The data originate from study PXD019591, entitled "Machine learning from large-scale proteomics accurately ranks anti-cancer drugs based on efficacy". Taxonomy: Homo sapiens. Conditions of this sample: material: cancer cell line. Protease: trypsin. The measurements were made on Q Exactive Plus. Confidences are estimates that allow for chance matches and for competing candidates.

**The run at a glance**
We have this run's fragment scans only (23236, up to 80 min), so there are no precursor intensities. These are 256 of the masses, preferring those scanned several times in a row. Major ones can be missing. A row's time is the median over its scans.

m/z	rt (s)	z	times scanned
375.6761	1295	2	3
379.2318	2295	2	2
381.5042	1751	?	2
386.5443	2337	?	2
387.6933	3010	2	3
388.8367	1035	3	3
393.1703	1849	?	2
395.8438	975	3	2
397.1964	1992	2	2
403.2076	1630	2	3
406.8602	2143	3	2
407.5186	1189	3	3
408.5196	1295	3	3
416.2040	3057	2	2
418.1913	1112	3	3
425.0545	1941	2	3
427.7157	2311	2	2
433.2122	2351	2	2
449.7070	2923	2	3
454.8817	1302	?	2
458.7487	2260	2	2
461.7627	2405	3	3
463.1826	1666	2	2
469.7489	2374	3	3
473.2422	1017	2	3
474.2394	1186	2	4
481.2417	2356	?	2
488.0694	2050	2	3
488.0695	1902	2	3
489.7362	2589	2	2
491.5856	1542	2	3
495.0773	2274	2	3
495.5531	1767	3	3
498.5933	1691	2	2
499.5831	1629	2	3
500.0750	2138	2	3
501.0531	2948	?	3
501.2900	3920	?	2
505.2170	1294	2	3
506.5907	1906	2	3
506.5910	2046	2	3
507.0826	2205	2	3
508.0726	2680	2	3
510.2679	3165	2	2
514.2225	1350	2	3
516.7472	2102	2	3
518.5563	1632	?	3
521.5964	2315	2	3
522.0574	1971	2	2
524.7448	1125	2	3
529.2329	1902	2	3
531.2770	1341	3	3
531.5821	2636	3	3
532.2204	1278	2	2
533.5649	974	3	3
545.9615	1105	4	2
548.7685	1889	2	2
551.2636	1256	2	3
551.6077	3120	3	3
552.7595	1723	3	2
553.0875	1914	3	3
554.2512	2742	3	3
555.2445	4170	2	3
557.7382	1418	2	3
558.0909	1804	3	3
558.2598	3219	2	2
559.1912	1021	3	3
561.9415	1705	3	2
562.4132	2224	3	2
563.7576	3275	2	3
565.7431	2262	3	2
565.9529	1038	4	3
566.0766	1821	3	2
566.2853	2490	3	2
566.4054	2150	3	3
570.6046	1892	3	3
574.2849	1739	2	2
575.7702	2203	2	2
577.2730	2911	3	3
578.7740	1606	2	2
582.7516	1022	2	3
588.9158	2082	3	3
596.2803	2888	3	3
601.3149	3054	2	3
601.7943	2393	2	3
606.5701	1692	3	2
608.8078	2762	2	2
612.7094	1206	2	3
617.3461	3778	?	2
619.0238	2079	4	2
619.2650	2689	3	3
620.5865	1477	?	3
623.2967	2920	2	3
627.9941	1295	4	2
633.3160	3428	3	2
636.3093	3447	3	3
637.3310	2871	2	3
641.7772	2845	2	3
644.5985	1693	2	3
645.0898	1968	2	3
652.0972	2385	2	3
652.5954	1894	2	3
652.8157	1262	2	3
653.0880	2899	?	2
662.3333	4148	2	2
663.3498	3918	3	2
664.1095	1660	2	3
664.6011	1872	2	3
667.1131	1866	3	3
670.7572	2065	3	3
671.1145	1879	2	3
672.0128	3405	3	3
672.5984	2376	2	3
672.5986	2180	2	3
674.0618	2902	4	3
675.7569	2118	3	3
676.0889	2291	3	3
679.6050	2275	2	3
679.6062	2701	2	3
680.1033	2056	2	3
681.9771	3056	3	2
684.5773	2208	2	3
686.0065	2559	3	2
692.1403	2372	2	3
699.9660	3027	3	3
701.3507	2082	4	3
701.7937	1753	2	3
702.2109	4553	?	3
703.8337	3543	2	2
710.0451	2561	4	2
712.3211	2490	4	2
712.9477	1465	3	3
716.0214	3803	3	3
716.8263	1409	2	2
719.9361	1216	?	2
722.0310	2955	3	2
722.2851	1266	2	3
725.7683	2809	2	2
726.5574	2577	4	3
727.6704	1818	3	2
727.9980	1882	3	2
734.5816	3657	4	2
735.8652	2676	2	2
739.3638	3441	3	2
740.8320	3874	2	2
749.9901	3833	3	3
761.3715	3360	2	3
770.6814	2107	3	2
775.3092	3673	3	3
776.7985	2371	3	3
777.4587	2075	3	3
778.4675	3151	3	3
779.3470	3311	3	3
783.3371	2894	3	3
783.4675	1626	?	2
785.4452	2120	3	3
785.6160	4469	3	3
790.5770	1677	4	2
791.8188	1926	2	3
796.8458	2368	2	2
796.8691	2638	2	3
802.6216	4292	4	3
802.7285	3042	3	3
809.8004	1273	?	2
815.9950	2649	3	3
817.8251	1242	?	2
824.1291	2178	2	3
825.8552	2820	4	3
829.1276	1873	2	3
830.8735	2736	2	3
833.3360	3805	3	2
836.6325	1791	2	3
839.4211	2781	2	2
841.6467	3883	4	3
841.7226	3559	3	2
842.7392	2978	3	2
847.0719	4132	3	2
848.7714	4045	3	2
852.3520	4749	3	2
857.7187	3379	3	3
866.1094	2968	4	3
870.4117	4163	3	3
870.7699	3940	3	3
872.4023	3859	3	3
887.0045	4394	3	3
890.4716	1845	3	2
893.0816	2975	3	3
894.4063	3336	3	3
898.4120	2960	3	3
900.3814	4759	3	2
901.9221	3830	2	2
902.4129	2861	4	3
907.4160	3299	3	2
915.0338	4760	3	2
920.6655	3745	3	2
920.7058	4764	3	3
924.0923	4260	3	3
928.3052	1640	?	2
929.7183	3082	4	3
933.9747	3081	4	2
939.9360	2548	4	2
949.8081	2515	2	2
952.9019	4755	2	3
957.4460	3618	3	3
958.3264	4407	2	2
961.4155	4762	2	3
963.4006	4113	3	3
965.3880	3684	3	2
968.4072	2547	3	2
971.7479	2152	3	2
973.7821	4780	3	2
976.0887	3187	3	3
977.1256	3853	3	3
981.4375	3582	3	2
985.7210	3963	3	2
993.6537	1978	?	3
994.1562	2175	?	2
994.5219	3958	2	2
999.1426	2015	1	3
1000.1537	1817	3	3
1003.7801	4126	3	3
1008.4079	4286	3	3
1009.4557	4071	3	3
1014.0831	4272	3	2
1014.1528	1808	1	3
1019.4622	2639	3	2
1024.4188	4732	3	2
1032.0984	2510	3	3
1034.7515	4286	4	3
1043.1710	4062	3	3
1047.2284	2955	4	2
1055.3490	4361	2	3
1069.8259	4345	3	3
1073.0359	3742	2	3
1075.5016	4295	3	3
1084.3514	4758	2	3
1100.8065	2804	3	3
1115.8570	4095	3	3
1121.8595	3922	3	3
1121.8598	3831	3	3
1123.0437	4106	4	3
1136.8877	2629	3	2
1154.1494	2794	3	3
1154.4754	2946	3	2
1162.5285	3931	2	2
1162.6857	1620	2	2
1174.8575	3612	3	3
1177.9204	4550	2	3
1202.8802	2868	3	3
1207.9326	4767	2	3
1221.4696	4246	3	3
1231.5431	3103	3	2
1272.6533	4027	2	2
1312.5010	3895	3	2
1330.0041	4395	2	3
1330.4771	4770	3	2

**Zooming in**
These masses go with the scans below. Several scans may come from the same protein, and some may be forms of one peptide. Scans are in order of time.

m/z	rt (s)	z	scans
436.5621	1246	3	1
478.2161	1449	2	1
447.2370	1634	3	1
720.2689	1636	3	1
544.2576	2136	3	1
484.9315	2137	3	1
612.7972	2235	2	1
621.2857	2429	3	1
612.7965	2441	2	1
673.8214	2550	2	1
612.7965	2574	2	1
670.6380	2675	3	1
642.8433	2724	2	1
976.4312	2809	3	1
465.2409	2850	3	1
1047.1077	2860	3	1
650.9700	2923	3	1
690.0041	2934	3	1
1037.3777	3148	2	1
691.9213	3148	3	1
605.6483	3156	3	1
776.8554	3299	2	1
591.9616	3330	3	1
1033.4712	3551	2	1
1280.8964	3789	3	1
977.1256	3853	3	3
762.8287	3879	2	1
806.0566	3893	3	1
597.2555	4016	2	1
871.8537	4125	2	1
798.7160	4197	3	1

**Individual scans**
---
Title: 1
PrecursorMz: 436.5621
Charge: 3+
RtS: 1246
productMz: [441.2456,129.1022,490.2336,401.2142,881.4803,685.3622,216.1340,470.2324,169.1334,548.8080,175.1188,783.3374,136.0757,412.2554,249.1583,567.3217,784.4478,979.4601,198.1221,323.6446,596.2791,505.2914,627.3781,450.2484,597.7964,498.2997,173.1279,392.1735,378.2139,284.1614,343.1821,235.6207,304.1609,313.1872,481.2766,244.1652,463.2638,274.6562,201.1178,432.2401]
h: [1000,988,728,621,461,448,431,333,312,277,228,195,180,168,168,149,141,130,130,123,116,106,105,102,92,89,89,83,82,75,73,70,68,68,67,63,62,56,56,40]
Peaks accounted for: 175.12 y1, 304.16 y2, 401.21 y3, 783.34 y6, 392.17 y6++, 979.46 y8, 490.23 y8++, 597.80 y10++, 470.23 y4-H3PO4, 235.62 y4-H3PO4++, 685.36 y6-H3PO4, 343.18 y6-H3PO4++, 881.48 y8-H3PO4, 441.25 y8-H3PO4++, 505.29 y9-H3PO4++, 548.81 y10-H3PO4++, 173.13 a2, 198.12 int. SK-H2O, 216.13 int. SK, 284.16 int. PVS, 313.19 int. SKP, 412.26 int. SKPV
Peptide call: ISKPVSKS[Phospho]PER, near certain, 99%
From: AT-rich interactive domain-containing protein 4B (ARID4B, Q4LE39)

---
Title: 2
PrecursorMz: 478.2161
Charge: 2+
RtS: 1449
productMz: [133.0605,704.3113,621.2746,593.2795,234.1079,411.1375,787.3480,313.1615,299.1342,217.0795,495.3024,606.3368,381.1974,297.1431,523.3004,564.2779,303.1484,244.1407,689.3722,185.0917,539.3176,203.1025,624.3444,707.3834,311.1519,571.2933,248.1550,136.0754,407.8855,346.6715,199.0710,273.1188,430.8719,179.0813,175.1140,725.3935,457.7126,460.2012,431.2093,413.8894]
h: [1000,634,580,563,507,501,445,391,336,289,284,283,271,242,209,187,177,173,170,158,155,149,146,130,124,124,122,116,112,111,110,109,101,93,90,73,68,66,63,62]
Peaks accounted for: 133.06 y1, 234.11 y2, 244.14 b2, 411.14 b3, 621.27 b5, 217.08 y2-NH3, 431.21 y4-NH3, 313.16 b3-H3PO4, 523.30 b5-H3PO4, 624.34 b6-H3PO4, 704.31 b6-H2O, 725.39 b7-H3PO4, 593.28 a5, 185.09 int. TT-H2O, 203.10 int. TT
Peptide call: SRS[Phospho]PITTN, near certain, 98%
From: Transcription factor ETV6 (ETV6, P41212)

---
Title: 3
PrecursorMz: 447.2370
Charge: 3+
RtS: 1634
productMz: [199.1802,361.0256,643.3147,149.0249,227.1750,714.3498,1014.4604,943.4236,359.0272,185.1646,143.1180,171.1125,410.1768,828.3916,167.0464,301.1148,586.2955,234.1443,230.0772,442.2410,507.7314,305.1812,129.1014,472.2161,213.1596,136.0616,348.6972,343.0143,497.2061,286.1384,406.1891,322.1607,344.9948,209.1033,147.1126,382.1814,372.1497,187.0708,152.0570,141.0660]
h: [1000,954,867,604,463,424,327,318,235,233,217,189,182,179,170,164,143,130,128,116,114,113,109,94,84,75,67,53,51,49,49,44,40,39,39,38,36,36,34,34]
Peaks accounted for: 147.11 y1, 234.14 y2, 305.18 y3, 442.24 y4, 586.30 y6, 643.31 y7, 322.16 y7++, 714.35 y8, 828.39 y9, 943.42 y10, 472.22 y10++, 1014.46 y11, 507.73 y11++, 227.18 b2, 129.10 y1-H2O, 406.19 y9-NH3++, 199.18 a2, 143.12 int. VA-CO, 171.11 int. VA, 185.16 int. LV-CO, 187.07 int. AD, 209.10 int. HA, 213.16 int. LV, 230.08 int. DN, 286.14 int. VAD, 301.11 int. ADN, 372.15 int. ADNA
Peptide call: ILVADNAGGSHASK, near certain, 99%
From: Interferon regulatory factor 2-binding protein 2 (IRF2BP2, Q7Z5L9)

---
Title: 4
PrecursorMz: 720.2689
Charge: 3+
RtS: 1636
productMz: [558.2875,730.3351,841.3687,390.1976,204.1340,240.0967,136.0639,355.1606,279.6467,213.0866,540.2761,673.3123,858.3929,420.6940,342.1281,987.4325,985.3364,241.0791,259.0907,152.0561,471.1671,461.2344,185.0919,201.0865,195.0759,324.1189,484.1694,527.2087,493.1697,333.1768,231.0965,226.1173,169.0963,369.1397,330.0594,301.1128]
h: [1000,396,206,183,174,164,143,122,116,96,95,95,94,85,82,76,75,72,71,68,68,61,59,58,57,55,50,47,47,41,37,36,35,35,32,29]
Peaks accounted for: 204.13 y2, 333.18 y3, 390.20 y4, 461.23 y5, 558.29 y6, 279.65 y6++, 673.31 y7, 730.34 y8, 858.39 y9, 987.43 y10, 231.10 b2, 540.28 y6-H2O, 841.37 y9-NH3, 420.69 y9-H2O++, 213.09 b2-H2O, 342.13 b3-H2O, 471.17 b4-H2O, 169.10 int. PA, 201.09 int. AE, 226.12 int. PAG, 241.08 int. EE-H2O, 259.09 int. EE, 301.11 int. QGD, 355.16 int. PAGE
Peptide call: ETEEQDS[Phospho]DSAEQGDPAGEGK, toss-up, 55% / ETEEQDSDS[Phospho]AEQGDPAGEGK, toss-up, 40%
The doubt is over which residue is modified.
From: Tripartite motif-containing protein 16 (TRIM16, O95361)

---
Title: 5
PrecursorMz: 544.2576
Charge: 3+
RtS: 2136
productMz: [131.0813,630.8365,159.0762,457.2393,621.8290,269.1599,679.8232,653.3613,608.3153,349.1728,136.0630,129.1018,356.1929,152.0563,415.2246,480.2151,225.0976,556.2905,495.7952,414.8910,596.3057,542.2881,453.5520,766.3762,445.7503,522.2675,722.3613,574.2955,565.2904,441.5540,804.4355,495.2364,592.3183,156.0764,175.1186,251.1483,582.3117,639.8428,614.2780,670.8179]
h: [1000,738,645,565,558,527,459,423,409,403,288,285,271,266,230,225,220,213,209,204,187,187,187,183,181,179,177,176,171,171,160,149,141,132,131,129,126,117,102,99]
Peaks accounted for: 269.16 y2, 356.19 y3, 457.24 y4, 653.36 y6, 679.82 y12++, 453.55 y12+++, 159.08 b2, 251.15 y2-H2O, 582.31 y11-H3PO4++, 630.84 y12-H3PO4++, 670.82 y12-H2O++, 131.08 a2, 225.10 int. SH, 522.27 int. PVTSH
Peptide call: SANPTRPSS[Phospho]PVTSHI, likely, 75% / SANPTRPS[Phospho]SPVTSHI, long shot, 20%
The doubt is over which residue is modified.
From: Ubiquitin carboxyl-terminal hydrolase BAP1 (BAP1, Q92560)

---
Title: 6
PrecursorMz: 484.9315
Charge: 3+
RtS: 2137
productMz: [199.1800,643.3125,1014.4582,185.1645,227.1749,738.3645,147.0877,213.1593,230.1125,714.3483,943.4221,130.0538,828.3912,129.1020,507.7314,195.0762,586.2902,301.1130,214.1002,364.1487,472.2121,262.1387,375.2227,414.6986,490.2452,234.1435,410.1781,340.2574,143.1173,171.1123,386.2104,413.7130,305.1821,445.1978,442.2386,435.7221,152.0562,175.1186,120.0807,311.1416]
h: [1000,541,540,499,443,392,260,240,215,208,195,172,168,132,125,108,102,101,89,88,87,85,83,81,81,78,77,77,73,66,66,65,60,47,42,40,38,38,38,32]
Relative to scan 3, the neutral mass is about 113.08 Da heavier. Recurring here: scan 3's y6, y7, y8, y9, y10, y10++, y11 and y11++.
Peaks accounted for: 234.14 y2, 305.18 y3, 442.24 y4, 586.29 y6, 643.31 y7, 714.35 y8, 828.39 y9, 414.70 y9++, 943.42 y10, 472.21 y10++, 1014.46 y11, 507.73 y11++, 227.17 b2, 340.26 b3, 129.10 y1-H2O, 199.18 a2, 143.12 int. VA-CO, 171.11 int. VA, 185.16 int. LV-CO, 213.16 int. LV, 301.11 int. ADN
Peptide call: LILVADNAGGSHASK, near certain, 99%
From: Interferon regulatory factor 2-binding protein 2 (IRF2BP2, Q7Z5L9)

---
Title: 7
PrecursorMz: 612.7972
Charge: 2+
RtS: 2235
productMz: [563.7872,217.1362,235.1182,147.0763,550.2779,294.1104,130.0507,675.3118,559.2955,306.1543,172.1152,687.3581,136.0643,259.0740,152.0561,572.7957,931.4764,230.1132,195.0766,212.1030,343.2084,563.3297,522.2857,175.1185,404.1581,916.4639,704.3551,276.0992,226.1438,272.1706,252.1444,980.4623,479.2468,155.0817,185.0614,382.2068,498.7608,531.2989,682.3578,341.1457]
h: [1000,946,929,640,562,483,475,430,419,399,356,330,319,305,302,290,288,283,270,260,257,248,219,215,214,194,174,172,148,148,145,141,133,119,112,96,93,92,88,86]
Peaks accounted for: 147.08 y1, 294.11 y2, 675.31 y6, 980.46 y9, 479.25 b4, 550.28 b5, 704.36 b7, 931.48 b9, 130.05 y1-NH3, 230.11 y2-CH4SO, 276.10 y2-H2O, 404.16 y3-H2O, 916.46 y9-CH4SO, 217.14 a2, 522.29 a5, 306.15 int. PHA, 382.21 int. PGVQ, 559.30 int. PHAPGV
Peptide call: MLPHAPGVQM[Oxidation]Q, near certain, 99%
From: Histone deacetylase 1 (HDAC1, Q13547) (or a close relative)

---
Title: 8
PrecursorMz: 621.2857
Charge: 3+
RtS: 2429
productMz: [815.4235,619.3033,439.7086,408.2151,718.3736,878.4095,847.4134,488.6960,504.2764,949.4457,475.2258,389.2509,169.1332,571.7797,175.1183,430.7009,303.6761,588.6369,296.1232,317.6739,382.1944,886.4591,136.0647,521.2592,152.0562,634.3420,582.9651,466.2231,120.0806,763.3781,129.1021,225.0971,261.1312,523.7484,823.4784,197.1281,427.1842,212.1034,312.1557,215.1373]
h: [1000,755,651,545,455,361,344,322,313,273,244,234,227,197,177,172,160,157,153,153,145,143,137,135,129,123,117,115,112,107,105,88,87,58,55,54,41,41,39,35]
Peaks accounted for: 175.12 y1, 389.25 y3, 504.28 y4, 619.30 y5, 718.37 y6, 815.42 y7, 408.22 y7++, 886.46 y8, 225.10 b2, 488.70 b8++, 521.26 b5-H3PO4, 261.13 b5-H3PO4++, 634.34 b6-H3PO4, 317.67 b6-H3PO4++, 763.38 b7-H3PO4, 382.19 b7-H3PO4++, 878.41 b8-H3PO4, 439.71 b8-H3PO4++, 949.45 b9-H3PO4, 475.23 b9-H3PO4++, 523.75 b10-H3PO4++, 169.13 int. PV-CO, 197.13 int. PV, 215.14 int. LT, 312.16 int. PVD, 427.18 int. PVDD
Peptide call: SHRAS[Phospho]LEDAPVDDLTR, very likely, 90% / S[Phospho]HRASLEDAPVDDLTR, long shot, 5%
The doubt is over which residue is modified.
From: Zinc finger CCCH-type antiviral protein 1 (ZC3HAV1, Q7Z2W4)

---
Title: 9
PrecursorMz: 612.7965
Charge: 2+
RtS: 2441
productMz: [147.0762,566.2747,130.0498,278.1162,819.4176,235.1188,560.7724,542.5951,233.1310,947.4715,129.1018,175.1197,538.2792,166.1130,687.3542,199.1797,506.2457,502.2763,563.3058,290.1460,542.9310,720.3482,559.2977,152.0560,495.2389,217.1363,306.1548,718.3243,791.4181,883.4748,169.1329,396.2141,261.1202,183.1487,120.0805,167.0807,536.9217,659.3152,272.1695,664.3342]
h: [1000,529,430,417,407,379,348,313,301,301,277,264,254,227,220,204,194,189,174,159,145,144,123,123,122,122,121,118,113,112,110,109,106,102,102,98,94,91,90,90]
Peaks accounted for: 147.08 y1, 278.12 y2, 659.32 y6, 495.24 b4, 566.27 b5, 720.35 b7, 819.42 b8, 947.47 b9, 130.05 y1-NH3, 502.28 b5-CH4SO, 883.47 b9-CH4SO, 233.13 a2, 538.28 a5, 791.42 a8, 235.12 int. PH, 306.15 int. PHA, 559.30 int. PHAPGV
Peptide call: M[Oxidation]LPHAPGVQMQ, near certain, 99%
From: Histone deacetylase 1 (HDAC1, Q13547) (or a close relative)

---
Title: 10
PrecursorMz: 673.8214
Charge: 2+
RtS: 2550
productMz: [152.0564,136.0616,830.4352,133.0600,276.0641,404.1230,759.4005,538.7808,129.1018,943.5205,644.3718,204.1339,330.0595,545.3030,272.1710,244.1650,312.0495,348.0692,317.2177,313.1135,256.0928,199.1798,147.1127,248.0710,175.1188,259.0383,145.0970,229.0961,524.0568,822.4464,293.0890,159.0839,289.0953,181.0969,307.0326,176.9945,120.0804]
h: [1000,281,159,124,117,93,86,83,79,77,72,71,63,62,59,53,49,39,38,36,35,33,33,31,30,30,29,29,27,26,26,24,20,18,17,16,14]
Peaks accounted for: 147.11 y1, 204.13 y2, 317.22 y3, 545.30 y5, 644.37 y6, 759.40 y7, 830.44 y8, 943.52 y9, 276.06 b2, 404.12 b3, 129.10 y1-H2O, 248.07 a2
Peptide call: DC[Carbamidomethyl]QLADVNNIGK, near certain, 99%
From: Cytosol aminopeptidase (LAP3, P28838)

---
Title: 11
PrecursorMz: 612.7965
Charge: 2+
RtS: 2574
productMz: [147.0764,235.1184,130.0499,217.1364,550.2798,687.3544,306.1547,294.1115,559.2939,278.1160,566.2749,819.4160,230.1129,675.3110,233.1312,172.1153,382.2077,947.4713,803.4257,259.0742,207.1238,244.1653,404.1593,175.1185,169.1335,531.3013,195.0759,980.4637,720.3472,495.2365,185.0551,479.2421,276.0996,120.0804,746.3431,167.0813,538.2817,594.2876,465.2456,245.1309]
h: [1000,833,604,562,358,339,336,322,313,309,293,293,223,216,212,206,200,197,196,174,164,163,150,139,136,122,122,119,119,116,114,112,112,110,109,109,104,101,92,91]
The same precursor as scan 9, but 2 min later. A modification may sit on another residue here, which would move the fragments between the two sites. The peaks in common include scan 9's b7, b8, b9, y1 and y2.
Peaks accounted for: 147.08 y1, 278.12 y2, 675.31 y6, 746.34 y7, 980.46 y9, 245.13 b2, 479.24 b4, 550.28 b5, 720.35 b7, 819.42 b8, 947.47 b9, 130.05 y1-NH3, 217.14 a2, 207.12 int. PH-CO, 235.12 int. PH, 306.15 int. PHA
Peptide call: MLPHAP[Oxidation]GVQMQ, toss-up, 50% / MLPHAPGVQM[Oxidation]Q, toss-up, 45%
The doubt is over which residue is modified.
From: Histone deacetylase 1 (HDAC1, Q13547) (or a close relative)

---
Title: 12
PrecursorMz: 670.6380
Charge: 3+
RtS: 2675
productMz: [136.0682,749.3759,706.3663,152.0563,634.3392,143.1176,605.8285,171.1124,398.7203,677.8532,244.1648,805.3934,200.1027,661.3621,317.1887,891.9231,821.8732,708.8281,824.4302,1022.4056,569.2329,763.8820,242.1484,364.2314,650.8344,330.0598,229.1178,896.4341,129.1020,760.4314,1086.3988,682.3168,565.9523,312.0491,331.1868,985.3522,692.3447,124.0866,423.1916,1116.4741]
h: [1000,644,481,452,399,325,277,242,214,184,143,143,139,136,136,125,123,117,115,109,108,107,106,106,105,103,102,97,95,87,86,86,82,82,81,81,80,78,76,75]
Peaks accounted for: -
Peptide call: unassigned

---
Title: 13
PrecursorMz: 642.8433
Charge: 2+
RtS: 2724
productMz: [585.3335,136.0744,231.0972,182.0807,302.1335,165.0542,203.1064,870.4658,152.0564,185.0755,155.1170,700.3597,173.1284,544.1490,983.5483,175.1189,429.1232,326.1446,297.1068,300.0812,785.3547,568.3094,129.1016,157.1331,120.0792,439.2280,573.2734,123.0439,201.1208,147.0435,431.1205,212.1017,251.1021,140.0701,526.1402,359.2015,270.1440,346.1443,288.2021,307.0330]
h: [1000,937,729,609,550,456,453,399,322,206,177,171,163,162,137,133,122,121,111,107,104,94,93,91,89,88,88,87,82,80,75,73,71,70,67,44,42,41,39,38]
Peaks accounted for: 870.47 y8, 983.55 y9, 231.10 b2, 302.13 b3, 129.10 y1-H2O, 568.31 y5-NH3, 212.10 int. PN, 326.14 int. PNN, 439.23 int. PNNI
Peptide call: TEALGIDPNNIK, very likely, 90%
From: DnaJ homolog subfamily C member 7 (DNAJC7, Q99615)

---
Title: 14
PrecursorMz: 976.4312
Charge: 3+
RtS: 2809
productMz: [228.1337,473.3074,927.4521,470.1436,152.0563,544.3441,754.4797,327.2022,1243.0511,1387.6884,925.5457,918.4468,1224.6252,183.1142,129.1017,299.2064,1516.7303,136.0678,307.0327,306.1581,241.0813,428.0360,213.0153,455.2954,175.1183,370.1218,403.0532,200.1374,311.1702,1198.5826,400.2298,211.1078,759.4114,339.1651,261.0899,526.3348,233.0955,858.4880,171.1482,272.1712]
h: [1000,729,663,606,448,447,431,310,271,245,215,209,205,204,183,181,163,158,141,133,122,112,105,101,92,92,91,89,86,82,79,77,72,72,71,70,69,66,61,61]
Peaks accounted for: 473.31 y4, 544.34 y5, 754.48 y7, 925.55 y9, 228.13 b3, 327.20 b4, 129.10 y1-H2O, 455.30 y4-H2O, 526.33 y5-H2O, 1224.63 y12-H3PO4, 1387.69 y13-H3PO4, 1516.73 y14-H3PO4, 200.14 a3, 299.21 a4
Peptide call: AGVVQEEEEDNLEYDS[Phospho]DGNPIAPTKK, very likely, 90%
From: ATP-dependent RNA helicase DDX42 (DDX42, Q86XP3)

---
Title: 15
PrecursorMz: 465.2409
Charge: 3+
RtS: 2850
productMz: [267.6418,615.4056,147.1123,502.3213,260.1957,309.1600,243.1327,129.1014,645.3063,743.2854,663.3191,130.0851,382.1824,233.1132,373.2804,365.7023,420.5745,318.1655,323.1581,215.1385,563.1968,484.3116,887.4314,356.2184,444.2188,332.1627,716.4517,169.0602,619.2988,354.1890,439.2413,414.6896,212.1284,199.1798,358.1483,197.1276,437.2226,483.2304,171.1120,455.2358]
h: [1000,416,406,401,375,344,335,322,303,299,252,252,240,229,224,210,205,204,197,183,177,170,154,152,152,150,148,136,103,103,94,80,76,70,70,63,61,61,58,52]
Peaks accounted for: 147.11 y1, 260.20 y2, 373.28 y3, 502.32 y4, 615.41 y5, 716.45 y6, 129.10 y1-H2O, 130.09 y1-NH3, 484.31 y4-H2O, 169.06 b2-H2O, 382.18 b4-H2O, 483.23 b5-H3PO4, 563.20 b5-H2O, 356.22 int. LEI
Peptide call: EGGRT[Phospho]PTLEILK, near certain, 99%
From: Tyrosine-protein kinase Fes/Fps (FES, P07332)

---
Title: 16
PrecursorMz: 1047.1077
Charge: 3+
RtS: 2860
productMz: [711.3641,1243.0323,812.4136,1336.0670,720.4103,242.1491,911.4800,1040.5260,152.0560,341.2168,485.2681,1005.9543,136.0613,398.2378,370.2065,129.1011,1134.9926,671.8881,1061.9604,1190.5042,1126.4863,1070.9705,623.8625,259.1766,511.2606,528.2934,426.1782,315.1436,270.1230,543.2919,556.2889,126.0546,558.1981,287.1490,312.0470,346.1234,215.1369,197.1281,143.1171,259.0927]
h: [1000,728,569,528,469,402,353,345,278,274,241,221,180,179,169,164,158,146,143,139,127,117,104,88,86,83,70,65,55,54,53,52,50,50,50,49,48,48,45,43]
Peaks accounted for: 341.22 y3, 398.24 y4, 485.27 y5, 711.36 y7, 812.41 y8, 911.48 y9, 1040.53 y10, 242.15 b3, 370.21 b4, 556.29 b5, 129.10 y1-H2O, 1070.97 y19-H3PO4++, 528.29 a5, 259.09 int. EE, 287.15 int. QW-CO, 315.14 int. QW, 346.12 int. SEE
Peptide call: AGIQWSEEET[Phospho]EDEEEEKEVTPESGPPK, toss-up, 60% / AGIQWS[Phospho]EEETEDEEEEKEVTPESGPPK, long shot, 25%
The doubt is over which residue is modified.
From: 28S rRNA (cytosine(4447)-C(5))-methyltransferase (NOP2, P46087)

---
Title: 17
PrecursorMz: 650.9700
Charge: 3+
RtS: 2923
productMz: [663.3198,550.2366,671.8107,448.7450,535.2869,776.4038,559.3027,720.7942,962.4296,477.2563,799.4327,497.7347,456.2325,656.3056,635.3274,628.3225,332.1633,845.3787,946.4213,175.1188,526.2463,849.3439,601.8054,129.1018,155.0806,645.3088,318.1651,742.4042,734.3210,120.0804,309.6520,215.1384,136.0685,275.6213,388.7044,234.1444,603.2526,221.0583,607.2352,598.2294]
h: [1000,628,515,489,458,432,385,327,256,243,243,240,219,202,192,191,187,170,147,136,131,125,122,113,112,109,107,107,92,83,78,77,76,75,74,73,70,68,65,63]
Peaks accounted for: 234.14 y2, 535.29 y5, 550.24 b6, 275.62 b6++, 663.32 b7, 332.16 b7++, 776.40 b8, 388.70 b8++, 129.10 y1-H2O, 645.31 b7-H2O, 635.33 a7, 120.08 imm(F)
Peptide call: HGSGPNIILT[Phospho]GDSSPGFSK, toss-up, 40% / HGSGPNIILTGDSS[Phospho]PGFSK, long shot, 35% / HGSGPNIILTGDS[Phospho]SPGFSK, long shot, 10%
The doubt is over which residue is modified.
From: CREB-regulated transcription coactivator 2 (CRTC2, Q53ET0)

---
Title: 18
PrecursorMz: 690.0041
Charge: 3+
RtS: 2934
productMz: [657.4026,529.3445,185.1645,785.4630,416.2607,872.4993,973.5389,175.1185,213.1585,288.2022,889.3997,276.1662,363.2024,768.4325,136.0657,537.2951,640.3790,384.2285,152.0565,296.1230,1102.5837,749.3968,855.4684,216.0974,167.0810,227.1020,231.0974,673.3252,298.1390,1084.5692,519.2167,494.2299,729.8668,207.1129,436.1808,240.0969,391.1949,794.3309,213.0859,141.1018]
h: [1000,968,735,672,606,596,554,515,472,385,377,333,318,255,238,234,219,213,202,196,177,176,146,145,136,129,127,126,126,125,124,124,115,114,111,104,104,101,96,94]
Peaks accounted for: 175.12 y1, 288.20 y2, 416.26 y3, 529.34 y4, 657.40 y5, 785.46 y6, 872.50 y7, 973.54 y8, 1102.58 y9, 213.16 b2, 794.33 b7, 640.38 y5-NH3, 768.43 y6-NH3, 855.47 y7-NH3, 1084.57 y9-H2O, 185.16 a2, 213.09 int. TE-H2O, 216.10 int. SQ, 227.10 int. PE, 231.10 int. TE, 298.14 int. PEA
Peptide call: VLTSS[Phospho]PEATETSQQLQLR, likely, 70% / VLTS[Phospho]SPEATETSQQLQLR, long shot, 20% / VLT[Phospho]SSPEATETSQQLQLR, long shot, 5%
The doubt is over which residue is modified.
From: NFATC2-interacting protein (NFATC2IP, Q8NCF5)

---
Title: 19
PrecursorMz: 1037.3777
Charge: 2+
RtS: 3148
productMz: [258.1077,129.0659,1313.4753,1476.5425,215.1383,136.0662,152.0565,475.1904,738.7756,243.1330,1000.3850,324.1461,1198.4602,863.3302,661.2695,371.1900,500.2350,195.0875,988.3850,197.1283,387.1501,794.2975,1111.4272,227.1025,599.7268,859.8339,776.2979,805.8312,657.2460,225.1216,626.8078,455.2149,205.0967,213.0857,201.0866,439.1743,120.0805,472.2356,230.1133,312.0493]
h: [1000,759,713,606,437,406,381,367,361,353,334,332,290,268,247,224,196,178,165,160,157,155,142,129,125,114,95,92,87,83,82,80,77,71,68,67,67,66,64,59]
Peaks accounted for: 475.19 y4, 661.27 y5, 776.30 y6, 863.33 y7, 1000.39 y8, 129.07 b2, 258.11 b3, 371.19 b4, 500.24 b5, 1111.43 y9-H2O, 1198.46 y10-H3PO4, 599.73 y10-H3PO4++, 1313.48 y11-H3PO4, 657.25 y11-H3PO4++, 1476.54 y12-H3PO4, 738.78 y12-H3PO4++, 859.83 y14-H3PO4++, 230.11 a3, 472.24 a5, 988.39 prec-H3PO4++, 195.09 int. HG, 201.09 int. AE, 205.10 int. GF, 215.14 int. EL-CO, 225.12 int. EL-H2O, 243.13 int. EL, 324.15 int. WH, 439.17 int. DWH, 120.08 imm(F)
Peptide call: GAELEYDS[Phospho]EHSDWHGFD, near certain, 99%
From: Adipose-secreted signaling protein (ADISSP, Q9GZN8)

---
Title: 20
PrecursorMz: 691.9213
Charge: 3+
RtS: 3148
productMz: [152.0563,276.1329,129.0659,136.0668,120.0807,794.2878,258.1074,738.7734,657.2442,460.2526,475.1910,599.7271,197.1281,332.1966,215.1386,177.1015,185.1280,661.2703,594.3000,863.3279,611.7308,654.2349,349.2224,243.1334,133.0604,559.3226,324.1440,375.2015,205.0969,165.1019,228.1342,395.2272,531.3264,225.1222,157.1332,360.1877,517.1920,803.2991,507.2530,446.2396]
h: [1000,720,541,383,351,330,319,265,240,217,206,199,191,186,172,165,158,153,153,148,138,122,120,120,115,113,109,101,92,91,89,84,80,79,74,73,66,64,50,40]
Same neutral mass as scan 19, at another charge and at about the same time. Shared peaks include scan 19's b2, b3, y4, y5 and y7.
Peaks accounted for: 475.19 y4, 661.27 y5, 863.33 y7, 129.07 b2, 258.11 b3, 599.73 y10-H3PO4++, 657.24 y11-H3PO4++, 738.77 y12-H3PO4++, 803.30 y13-H3PO4++, 120.08 imm(F)
Peptide call: GAELEYDS[Phospho]EHSDWHGFD, very likely, 85%
From: Adipose-secreted signaling protein (ADISSP, Q9GZN8)

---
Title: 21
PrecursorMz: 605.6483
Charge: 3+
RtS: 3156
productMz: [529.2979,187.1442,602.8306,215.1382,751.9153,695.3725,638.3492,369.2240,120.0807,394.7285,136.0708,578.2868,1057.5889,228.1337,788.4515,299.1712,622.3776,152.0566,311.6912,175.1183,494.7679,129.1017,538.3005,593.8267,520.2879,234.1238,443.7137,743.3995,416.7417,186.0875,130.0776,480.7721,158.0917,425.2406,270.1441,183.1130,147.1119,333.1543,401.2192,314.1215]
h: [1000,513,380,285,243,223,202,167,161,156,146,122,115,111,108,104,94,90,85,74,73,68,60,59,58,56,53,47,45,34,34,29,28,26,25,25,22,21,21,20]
Peaks accounted for: 175.12 y1, 369.22 y3, 622.38 y5, 311.69 y5++, 443.71 y7++, 578.29 y10++, 215.14 b2, 158.09 y1-NH3, 788.45 y7-H3PO4, 394.73 y7-H3PO4++, 480.77 y9-H3PO4++, 1057.59 y10-H3PO4, 529.30 y10-H3PO4++, 602.83 y11-H3PO4++, 638.35 y12-H3PO4++, 695.37 y13-H3PO4++, 751.92 y14-H3PO4++, 425.24 b4-NH3, 187.14 a2, 186.09 int. NA, 228.13 int. LN, 270.14 int. PTA, 299.17 int. LNA, 333.15 int. NAF, 120.08 imm(F)
Peptide call: TLLNAFPTAPS[Phospho]PRPPR, near certain, 99%
From: N-alpha-acetyltransferase 80 (NAA80, Q93015)

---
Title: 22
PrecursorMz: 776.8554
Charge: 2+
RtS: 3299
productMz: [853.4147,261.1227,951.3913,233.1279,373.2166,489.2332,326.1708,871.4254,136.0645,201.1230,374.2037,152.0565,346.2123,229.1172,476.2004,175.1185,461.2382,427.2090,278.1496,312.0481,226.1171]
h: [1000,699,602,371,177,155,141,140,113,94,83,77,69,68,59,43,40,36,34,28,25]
Peaks accounted for: 175.12 y1, 373.22 y3, 951.39 y8, 476.20 y8++, 229.12 b2, 326.17 b3, 489.23 b4, 853.41 y8-H3PO4, 427.21 y8-H3PO4++, 201.12 a2, 461.24 a4, 233.13 int. PY-CO, 261.12 int. PY, 374.20 int. LPY
Peptide call: DLPYIPAENS[Phospho]PTR, near certain, 99%
From: ATP-dependent RNA helicase DDX42 (DDX42, Q86XP3)

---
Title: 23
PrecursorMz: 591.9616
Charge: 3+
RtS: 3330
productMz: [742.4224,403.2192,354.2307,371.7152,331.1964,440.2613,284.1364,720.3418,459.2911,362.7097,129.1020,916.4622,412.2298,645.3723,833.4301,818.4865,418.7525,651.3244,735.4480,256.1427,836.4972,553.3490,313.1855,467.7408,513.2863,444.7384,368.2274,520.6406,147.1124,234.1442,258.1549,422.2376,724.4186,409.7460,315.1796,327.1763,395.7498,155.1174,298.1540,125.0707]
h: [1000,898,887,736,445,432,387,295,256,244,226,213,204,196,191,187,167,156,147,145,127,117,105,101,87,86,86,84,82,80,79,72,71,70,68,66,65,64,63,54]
Peaks accounted for: 147.11 y1, 234.14 y2, 331.20 y3, 459.29 y4, 645.37 y5, 742.42 y6, 371.72 y6++, 422.24 y7++, 258.15 b2, 651.32 b5, 129.10 y1-H2O, 313.19 y3-H2O, 724.42 y6-H2O, 362.71 y6-H2O++, 513.29 y9-H3PO4++, 327.18 b3-H3PO4, 440.26 b4-H3PO4, 553.35 b5-H3PO4, 720.34 b6-H3PO4, 833.43 b7-H3PO4, 467.74 b8-H3PO4++, 256.14 int. PW-CO, 284.14 int. PW, 315.18 int. WK, 412.23 int. PWK
Peptide call: RTS[Phospho]IIS[Phospho]LTPWKPSK, very likely, 90%
From: Protein EVI2B (EVI2B, P34910)

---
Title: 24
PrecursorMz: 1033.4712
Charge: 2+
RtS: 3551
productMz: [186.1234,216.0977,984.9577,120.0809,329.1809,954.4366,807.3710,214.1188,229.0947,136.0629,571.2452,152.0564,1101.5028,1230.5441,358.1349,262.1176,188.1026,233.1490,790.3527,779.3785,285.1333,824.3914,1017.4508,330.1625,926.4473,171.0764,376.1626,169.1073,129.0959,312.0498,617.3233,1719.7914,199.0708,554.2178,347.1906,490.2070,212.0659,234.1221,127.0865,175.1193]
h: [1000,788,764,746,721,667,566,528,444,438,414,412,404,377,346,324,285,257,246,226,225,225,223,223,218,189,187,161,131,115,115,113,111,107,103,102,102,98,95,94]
Peaks accounted for: 233.15 y2, 347.19 y3, 214.12 b2, 571.25 b5, 807.37 b7, 954.44 b8, 1101.50 b9, 1230.54 b10, 329.18 y3-H2O, 330.16 y3-NH3, 554.22 b5-NH3, 790.35 b7-NH3, 186.12 a2, 779.38 a7, 926.45 a8, 188.10 int. NT-CO, 216.10 int. NT, 234.12 int. NF-CO, 262.12 int. NF, 285.13 int. HF, 358.13 int. NNE, 376.16 int. NNF, 120.08 imm(F)
Peptide call: NVNNEVHFFENNNFNTI, near certain, 99%
From: Eukaryotic translation initiation factor 2A (EIF2A, Q9BY44)

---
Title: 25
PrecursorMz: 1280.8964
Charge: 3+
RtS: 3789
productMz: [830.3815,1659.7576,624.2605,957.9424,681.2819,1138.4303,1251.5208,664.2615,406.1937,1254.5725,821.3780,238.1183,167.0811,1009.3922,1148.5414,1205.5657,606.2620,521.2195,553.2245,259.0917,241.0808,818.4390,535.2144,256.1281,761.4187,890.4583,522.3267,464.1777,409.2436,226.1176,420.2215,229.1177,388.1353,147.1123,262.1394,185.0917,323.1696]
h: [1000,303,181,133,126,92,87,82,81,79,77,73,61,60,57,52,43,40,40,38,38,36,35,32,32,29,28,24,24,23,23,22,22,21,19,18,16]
Peaks accounted for: 147.11 y1, 262.14 y2, 406.19 y4, 521.22 y5, 1009.39 y9, 1138.43 y10, 1251.52 y11, 1659.76 y15, 830.38 y15++, 957.94 y18++, 821.38 y15-H2O++, 553.22 b6-H3PO4, 624.26 b7-H3PO4, 681.28 b8-H3PO4, 167.08 int. PS-H2O, 185.09 int. PS, 226.12 int. PQ, 229.12 int. VE, 238.12 int. PSA-H2O, 241.08 int. EE-H2O, 256.13 int. PSA, 259.09 int. EE, 323.17 int. PPQ, 388.14 int. EEE, 409.24 int. PPTL, 420.22 int. PPPQ, 522.33 int. PPTLL
Peptide call: EGES[Phospho]PAAGPPPQELVEEEPSAPPTLLEEETEDGSDK, very likely, 90%
From: Proline-, glutamic acid- and leucine-rich protein 1 (PELP1, Q8IZL8)

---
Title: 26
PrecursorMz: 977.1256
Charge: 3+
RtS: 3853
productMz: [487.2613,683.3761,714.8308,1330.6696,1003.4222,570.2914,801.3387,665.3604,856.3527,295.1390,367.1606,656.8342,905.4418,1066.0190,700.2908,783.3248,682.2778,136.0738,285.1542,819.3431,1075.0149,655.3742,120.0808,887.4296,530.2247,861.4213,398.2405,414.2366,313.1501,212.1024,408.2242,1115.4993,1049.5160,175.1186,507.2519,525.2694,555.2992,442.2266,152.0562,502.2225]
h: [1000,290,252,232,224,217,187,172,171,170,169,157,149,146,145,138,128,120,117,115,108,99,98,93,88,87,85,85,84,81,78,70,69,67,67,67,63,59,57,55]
Peaks accounted for: 175.12 y1, 487.26 y5, 856.35 y8, 1003.42 y9, 502.22 y9++, 714.83 y14++, 442.23 b5, 570.29 b6, 683.38 b7, 1049.52 b11, 905.44 y9-H3PO4, 1330.67 y14-H3PO4, 1075.01 y22-H3PO4++, 1115.50 y22-NH3++, 665.36 b7-H2O, 414.24 a5, 655.37 a7, 212.10 int. PGG, 285.15 int. GVQ, 313.15 int. TPGG, 367.16 int. PPGD, 398.24 int. GVQL, 530.22 int. PPGDY, 120.08 imm(F), 136.07 imm(Y)
Peptide call: LGDGVQLPPGDYSTTPGGTLFSTT[Phospho]PGGTR, toss-up, 50% / LGDGVQLPPGDYSTTPGGTLFS[Phospho]TTPGGTR, long shot, 25% / LGDGVQLPPGDYSTTPGGTLFST[Phospho]TPGGTR, long shot, 15%
The doubt is over which residue is modified.
From: Eukaryotic translation initiation factor 4E-binding protein 1 (EIF4EBP1, Q13541)

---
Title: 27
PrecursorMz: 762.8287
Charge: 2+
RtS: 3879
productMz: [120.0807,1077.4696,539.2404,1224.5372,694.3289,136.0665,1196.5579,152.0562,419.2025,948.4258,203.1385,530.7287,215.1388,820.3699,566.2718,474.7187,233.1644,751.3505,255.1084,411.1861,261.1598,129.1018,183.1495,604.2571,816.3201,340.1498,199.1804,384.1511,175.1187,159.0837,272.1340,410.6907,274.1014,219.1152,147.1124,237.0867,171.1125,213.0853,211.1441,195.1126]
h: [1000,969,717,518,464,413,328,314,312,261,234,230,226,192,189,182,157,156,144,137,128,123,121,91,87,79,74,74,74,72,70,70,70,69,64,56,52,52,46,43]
Peaks accounted for: 203.14 y2, 272.13 b2, 419.20 b3, 566.27 b4, 694.33 b5, 751.35 b6, 255.11 b2-NH3, 820.37 b7-H3PO4, 410.69 b7-H3PO4++, 948.43 b8-H3PO4, 474.72 b8-H3PO4++, 1077.47 b9-H3PO4, 539.24 b9-H3PO4++, 1224.54 b10-H3PO4, 233.16 int. FL-CO, 261.16 int. FL, 120.08 imm(F)
Peptide call: DRFFQGS[Phospho]QEFLA, near certain, 99%
From: Zinc finger CCCH-type antiviral protein 1 (ZC3HAV1, Q7Z2W4)

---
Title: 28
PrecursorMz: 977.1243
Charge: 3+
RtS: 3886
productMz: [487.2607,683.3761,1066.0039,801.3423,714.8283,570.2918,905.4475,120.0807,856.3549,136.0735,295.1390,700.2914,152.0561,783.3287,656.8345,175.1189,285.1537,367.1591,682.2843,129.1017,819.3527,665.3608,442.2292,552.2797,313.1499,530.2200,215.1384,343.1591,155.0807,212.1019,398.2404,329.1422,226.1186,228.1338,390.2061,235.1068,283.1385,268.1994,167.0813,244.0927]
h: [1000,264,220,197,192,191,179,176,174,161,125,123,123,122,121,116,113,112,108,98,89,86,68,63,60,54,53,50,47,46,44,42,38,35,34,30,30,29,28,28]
Peaks accounted for: 175.12 y1, 390.21 y4, 487.26 y5, 856.35 y8, 714.83 y14++, 343.16 b4, 442.23 b5, 570.29 b6, 683.38 b7, 905.45 y9-H3PO4, 552.28 b6-H2O, 665.36 b7-H2O, 155.08 int. PG, 212.10 int. PGG, 215.14 int. TL, 228.13 int. VQ, 285.15 int. GVQ, 313.15 int. TPGG, 367.16 int. PPGD, 398.24 int. GVQL, 530.22 int. PPGDY, 120.08 imm(F), 136.07 imm(Y)
Peptide call: LGDGVQLPPGDYSTTPGGTLFS[Phospho]TTPGGTR, toss-up, 40% / LGDGVQLPPGDYSTTPGGTLFSTT[Phospho]PGGTR, long shot, 35% / LGDGVQLPPGDYSTTPGGTLFST[Phospho]TPGGTR, long shot, 10%
The doubt is over which residue is modified.
From: Eukaryotic translation initiation factor 4E-binding protein 1 (EIF4EBP1, Q13541)

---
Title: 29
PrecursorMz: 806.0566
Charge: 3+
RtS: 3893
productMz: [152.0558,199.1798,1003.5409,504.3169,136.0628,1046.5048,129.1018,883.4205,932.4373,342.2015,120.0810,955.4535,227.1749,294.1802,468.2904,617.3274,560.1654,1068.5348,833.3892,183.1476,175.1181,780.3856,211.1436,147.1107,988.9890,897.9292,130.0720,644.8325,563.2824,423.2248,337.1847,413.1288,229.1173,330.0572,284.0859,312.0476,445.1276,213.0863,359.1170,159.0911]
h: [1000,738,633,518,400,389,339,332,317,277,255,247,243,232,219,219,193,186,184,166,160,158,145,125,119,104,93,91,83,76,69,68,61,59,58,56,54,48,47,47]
Peaks accounted for: 147.11 y1, 294.18 y2, 504.32 y4, 1003.54 y9, 897.93 y15++, 227.17 b2, 342.20 b3, 129.10 y1-H2O, 988.99 y17-H3PO4++, 1046.50 y18-H3PO4++, 199.18 a2, 183.15 int. PL-CO, 211.14 int. PL, 229.12 int. LD, 120.08 imm(F), 159.09 imm(W)
Peptide call: LLDLS[Phospho]WTESC[Carbamidomethyl]KPTATEPLFK, toss-up, 50% / LLDLSWTES[Phospho]C[Carbamidomethyl]KPTATEPLFK, long shot, 25% / LLDLSWT[Phospho]ESC[Carbamidomethyl]KPTATEPLFK, long shot, 10%
The doubt is over which residue is modified.
From: Protein mono-ADP-ribosyltransferase PARP4 (PARP4, Q9UKK3)

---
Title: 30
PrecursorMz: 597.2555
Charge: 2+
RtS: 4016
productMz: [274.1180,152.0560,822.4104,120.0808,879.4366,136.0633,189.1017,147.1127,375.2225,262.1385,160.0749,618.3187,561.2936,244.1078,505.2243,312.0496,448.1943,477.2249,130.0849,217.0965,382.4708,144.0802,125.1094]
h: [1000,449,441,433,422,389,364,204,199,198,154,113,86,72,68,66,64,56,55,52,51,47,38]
Peaks accounted for: 147.11 y1, 262.14 y2, 375.22 y3, 561.29 y4, 618.32 y5, 822.41 y7, 879.44 y8, 130.08 y1-NH3, 217.10 b2-H3PO4, 274.12 b3-H3PO4, 244.11 int. GW, 448.19 int. GFGW, 120.08 imm(F)
Peptide call: S[Phospho]FGGFGWIDK, near certain, 99%
From: Rap1 GTPase-activating protein 2 (RAP1GAP2, Q684P5)

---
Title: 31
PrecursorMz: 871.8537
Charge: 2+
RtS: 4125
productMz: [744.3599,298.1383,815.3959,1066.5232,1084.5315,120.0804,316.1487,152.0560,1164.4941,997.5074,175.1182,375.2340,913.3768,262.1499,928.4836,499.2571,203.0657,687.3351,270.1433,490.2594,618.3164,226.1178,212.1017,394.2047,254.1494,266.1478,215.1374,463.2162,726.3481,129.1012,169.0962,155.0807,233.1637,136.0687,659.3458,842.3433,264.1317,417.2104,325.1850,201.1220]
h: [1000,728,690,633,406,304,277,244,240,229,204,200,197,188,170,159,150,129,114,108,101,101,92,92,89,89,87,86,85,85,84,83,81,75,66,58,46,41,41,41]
Peaks accounted for: 175.12 y1, 262.15 y2, 375.23 y3, 490.26 y4, 618.32 y5, 842.34 y7, 913.38 y8, 203.07 b2, 316.15 b3, 463.22 b4, 687.34 y6-H3PO4, 744.36 y7-H3PO4, 815.40 y8-H3PO4, 928.48 y9-H3PO4, 298.14 b3-H2O, 201.12 int. SL, 120.08 imm(F)
Peptide call: DSLFS[Phospho]SLAGS[Phospho]QDLSR, likely, 70% / DSLFSS[Phospho]LAGS[Phospho]QDLSR, long shot, 25%
The doubt is over which residue is modified.
From: Rho guanine nucleotide exchange factor 18 (ARHGEF18, Q6ZSZ5)

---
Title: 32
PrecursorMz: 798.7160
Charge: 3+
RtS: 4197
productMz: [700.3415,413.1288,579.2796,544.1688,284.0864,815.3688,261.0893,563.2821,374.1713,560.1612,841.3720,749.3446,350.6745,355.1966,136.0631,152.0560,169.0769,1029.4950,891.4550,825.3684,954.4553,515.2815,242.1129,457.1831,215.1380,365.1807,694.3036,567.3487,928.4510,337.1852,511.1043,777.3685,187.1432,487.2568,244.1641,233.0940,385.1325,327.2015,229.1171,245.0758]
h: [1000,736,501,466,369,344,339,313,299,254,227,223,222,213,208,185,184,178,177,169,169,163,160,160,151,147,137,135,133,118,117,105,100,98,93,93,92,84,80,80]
Peaks accounted for: 244.16 y2, 700.34 y6, 350.67 y6++, 815.37 y7, 928.45 y8, 1029.50 y9, 261.09 b2, 374.17 b3, 487.26 b4, 355.20 y3-NH3, 563.28 y10-NH3++, 233.09 a2, 457.18 int. PAC[Carbamidomethyl]Q
Peptide call: MELILSTS[Phospho]PAELTLDPAC[Carbamidomethyl]QPK, likely, 65% / MELILS[Phospho]TSPAELTLDPAC[Carbamidomethyl]QPK, long shot, 15% / MELILST[Phospho]SPAELTLDPAC[Carbamidomethyl]QPK, long shot, 10%
The doubt is over which residue is modified.
From: N-alpha-acetyltransferase 80 (NAA80, Q93015)

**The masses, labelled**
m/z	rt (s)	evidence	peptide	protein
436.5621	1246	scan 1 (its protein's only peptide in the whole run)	ISKPVSKS[Phospho]PER	ARID4B (rests on one peptide)
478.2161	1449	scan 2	SRS[Phospho]PITTN	ETV6
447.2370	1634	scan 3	ILVADNAGGSHASK	IRF2BP2
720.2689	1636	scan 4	ETEEQDS[Phospho]DSAEQGDPAGEGK (site uncertain)	TRIM16
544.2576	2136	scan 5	SANPTRPSS[Phospho]PVTSHI (site uncertain)	BAP1
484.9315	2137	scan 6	LILVADNAGGSHASK	IRF2BP2
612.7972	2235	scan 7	MLPHAPGVQM[Oxidation]Q	HDAC1 (or a close relative)
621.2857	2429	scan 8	SHRAS[Phospho]LEDAPVDDLTR (site uncertain)	ZC3HAV1
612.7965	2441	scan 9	M[Oxidation]LPHAPGVQMQ	HDAC1 (or a close relative)
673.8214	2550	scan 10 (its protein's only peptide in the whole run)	DC[Carbamidomethyl]QLADVNNIGK	LAP3 (rests on one peptide)
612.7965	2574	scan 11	MLPHAP[Oxidation]GVQMQ (site uncertain)	HDAC1 (or a close relative)
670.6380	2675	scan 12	unknown	-
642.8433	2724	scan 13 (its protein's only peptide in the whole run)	TEALGIDPNNIK	DNAJC7 (rests on one peptide)
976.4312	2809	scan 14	AGVVQEEEEDNLEYDS[Phospho]DGNPIAPTKK	DDX42
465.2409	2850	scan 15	EGGRT[Phospho]PTLEILK	FES
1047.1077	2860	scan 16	AGIQWSEEET[Phospho]EDEEEEKEVTPESGPPK (site uncertain)	NOP2
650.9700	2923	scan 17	HGSGPNIILT[Phospho]GDSSPGFSK (site uncertain)	CRTC2
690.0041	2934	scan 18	VLTSS[Phospho]PEATETSQQLQLR (site uncertain)	NFATC2IP
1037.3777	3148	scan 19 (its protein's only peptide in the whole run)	GAELEYDS[Phospho]EHSDWHGFD	ADISSP (rests on one peptide)
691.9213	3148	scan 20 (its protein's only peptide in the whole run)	GAELEYDS[Phospho]EHSDWHGFD	ADISSP (rests on one peptide)
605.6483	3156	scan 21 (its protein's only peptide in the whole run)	TLLNAFPTAPS[Phospho]PRPPR	NAA80 (rests on one peptide)
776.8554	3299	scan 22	DLPYIPAENS[Phospho]PTR	DDX42
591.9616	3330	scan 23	RTS[Phospho]IIS[Phospho]LTPWKPSK	EVI2B
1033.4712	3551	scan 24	NVNNEVHFFENNNFNTI	EIF2A
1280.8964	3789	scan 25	EGES[Phospho]PAAGPPPQELVEEEPSAPPTLLEEETEDGSDK	PELP1
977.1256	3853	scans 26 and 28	LGDGVQLPPGDYSTTPGGTLFSTT[Phospho]PGGTR (site uncertain)	EIF4EBP1
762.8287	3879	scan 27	DRFFQGS[Phospho]QEFLA	ZC3HAV1
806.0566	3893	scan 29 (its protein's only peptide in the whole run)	LLDLS[Phospho]WTESC[Carbamidomethyl]KPTATEPLFK (site uncertain)	PARP4 (rests on one peptide)
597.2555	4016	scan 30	S[Phospho]FGGFGWIDK	RAP1GAP2
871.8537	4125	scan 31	DSLFS[Phospho]SLAGS[Phospho]QDLSR (site uncertain)	ARHGEF18
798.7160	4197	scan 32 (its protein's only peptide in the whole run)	MELILSTS[Phospho]PAELTLDPAC[Carbamidomethyl]QPK (site uncertain)	NAA80 (rests on one peptide)

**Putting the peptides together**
- Scans 3 and 6: 2 peptides of Interferon regulatory factor 2-binding protein 2 (IRF2BP2, Q7Z5L9). These scans cover residues 428-442 of its 587 residues.
- Scans 8 and 27: 2 peptides of Zinc finger CCCH-type antiviral protein 1 (ZC3HAV1, Q7Z2W4). These scans cover residues 251-262 and 280-295 of its 902 residues.
- Scans 14 and 22: 2 peptides of ATP-dependent RNA helicase DDX42 (DDX42, Q86XP3). These scans cover residues 87-99 and 170-195 of its 938 residues.
- Scans 21 and 32: 2 peptides of N-alpha-acetyltransferase 80 (NAA80, Q93015). These scans cover residues 1-21 and 207-222 of its 286 residues.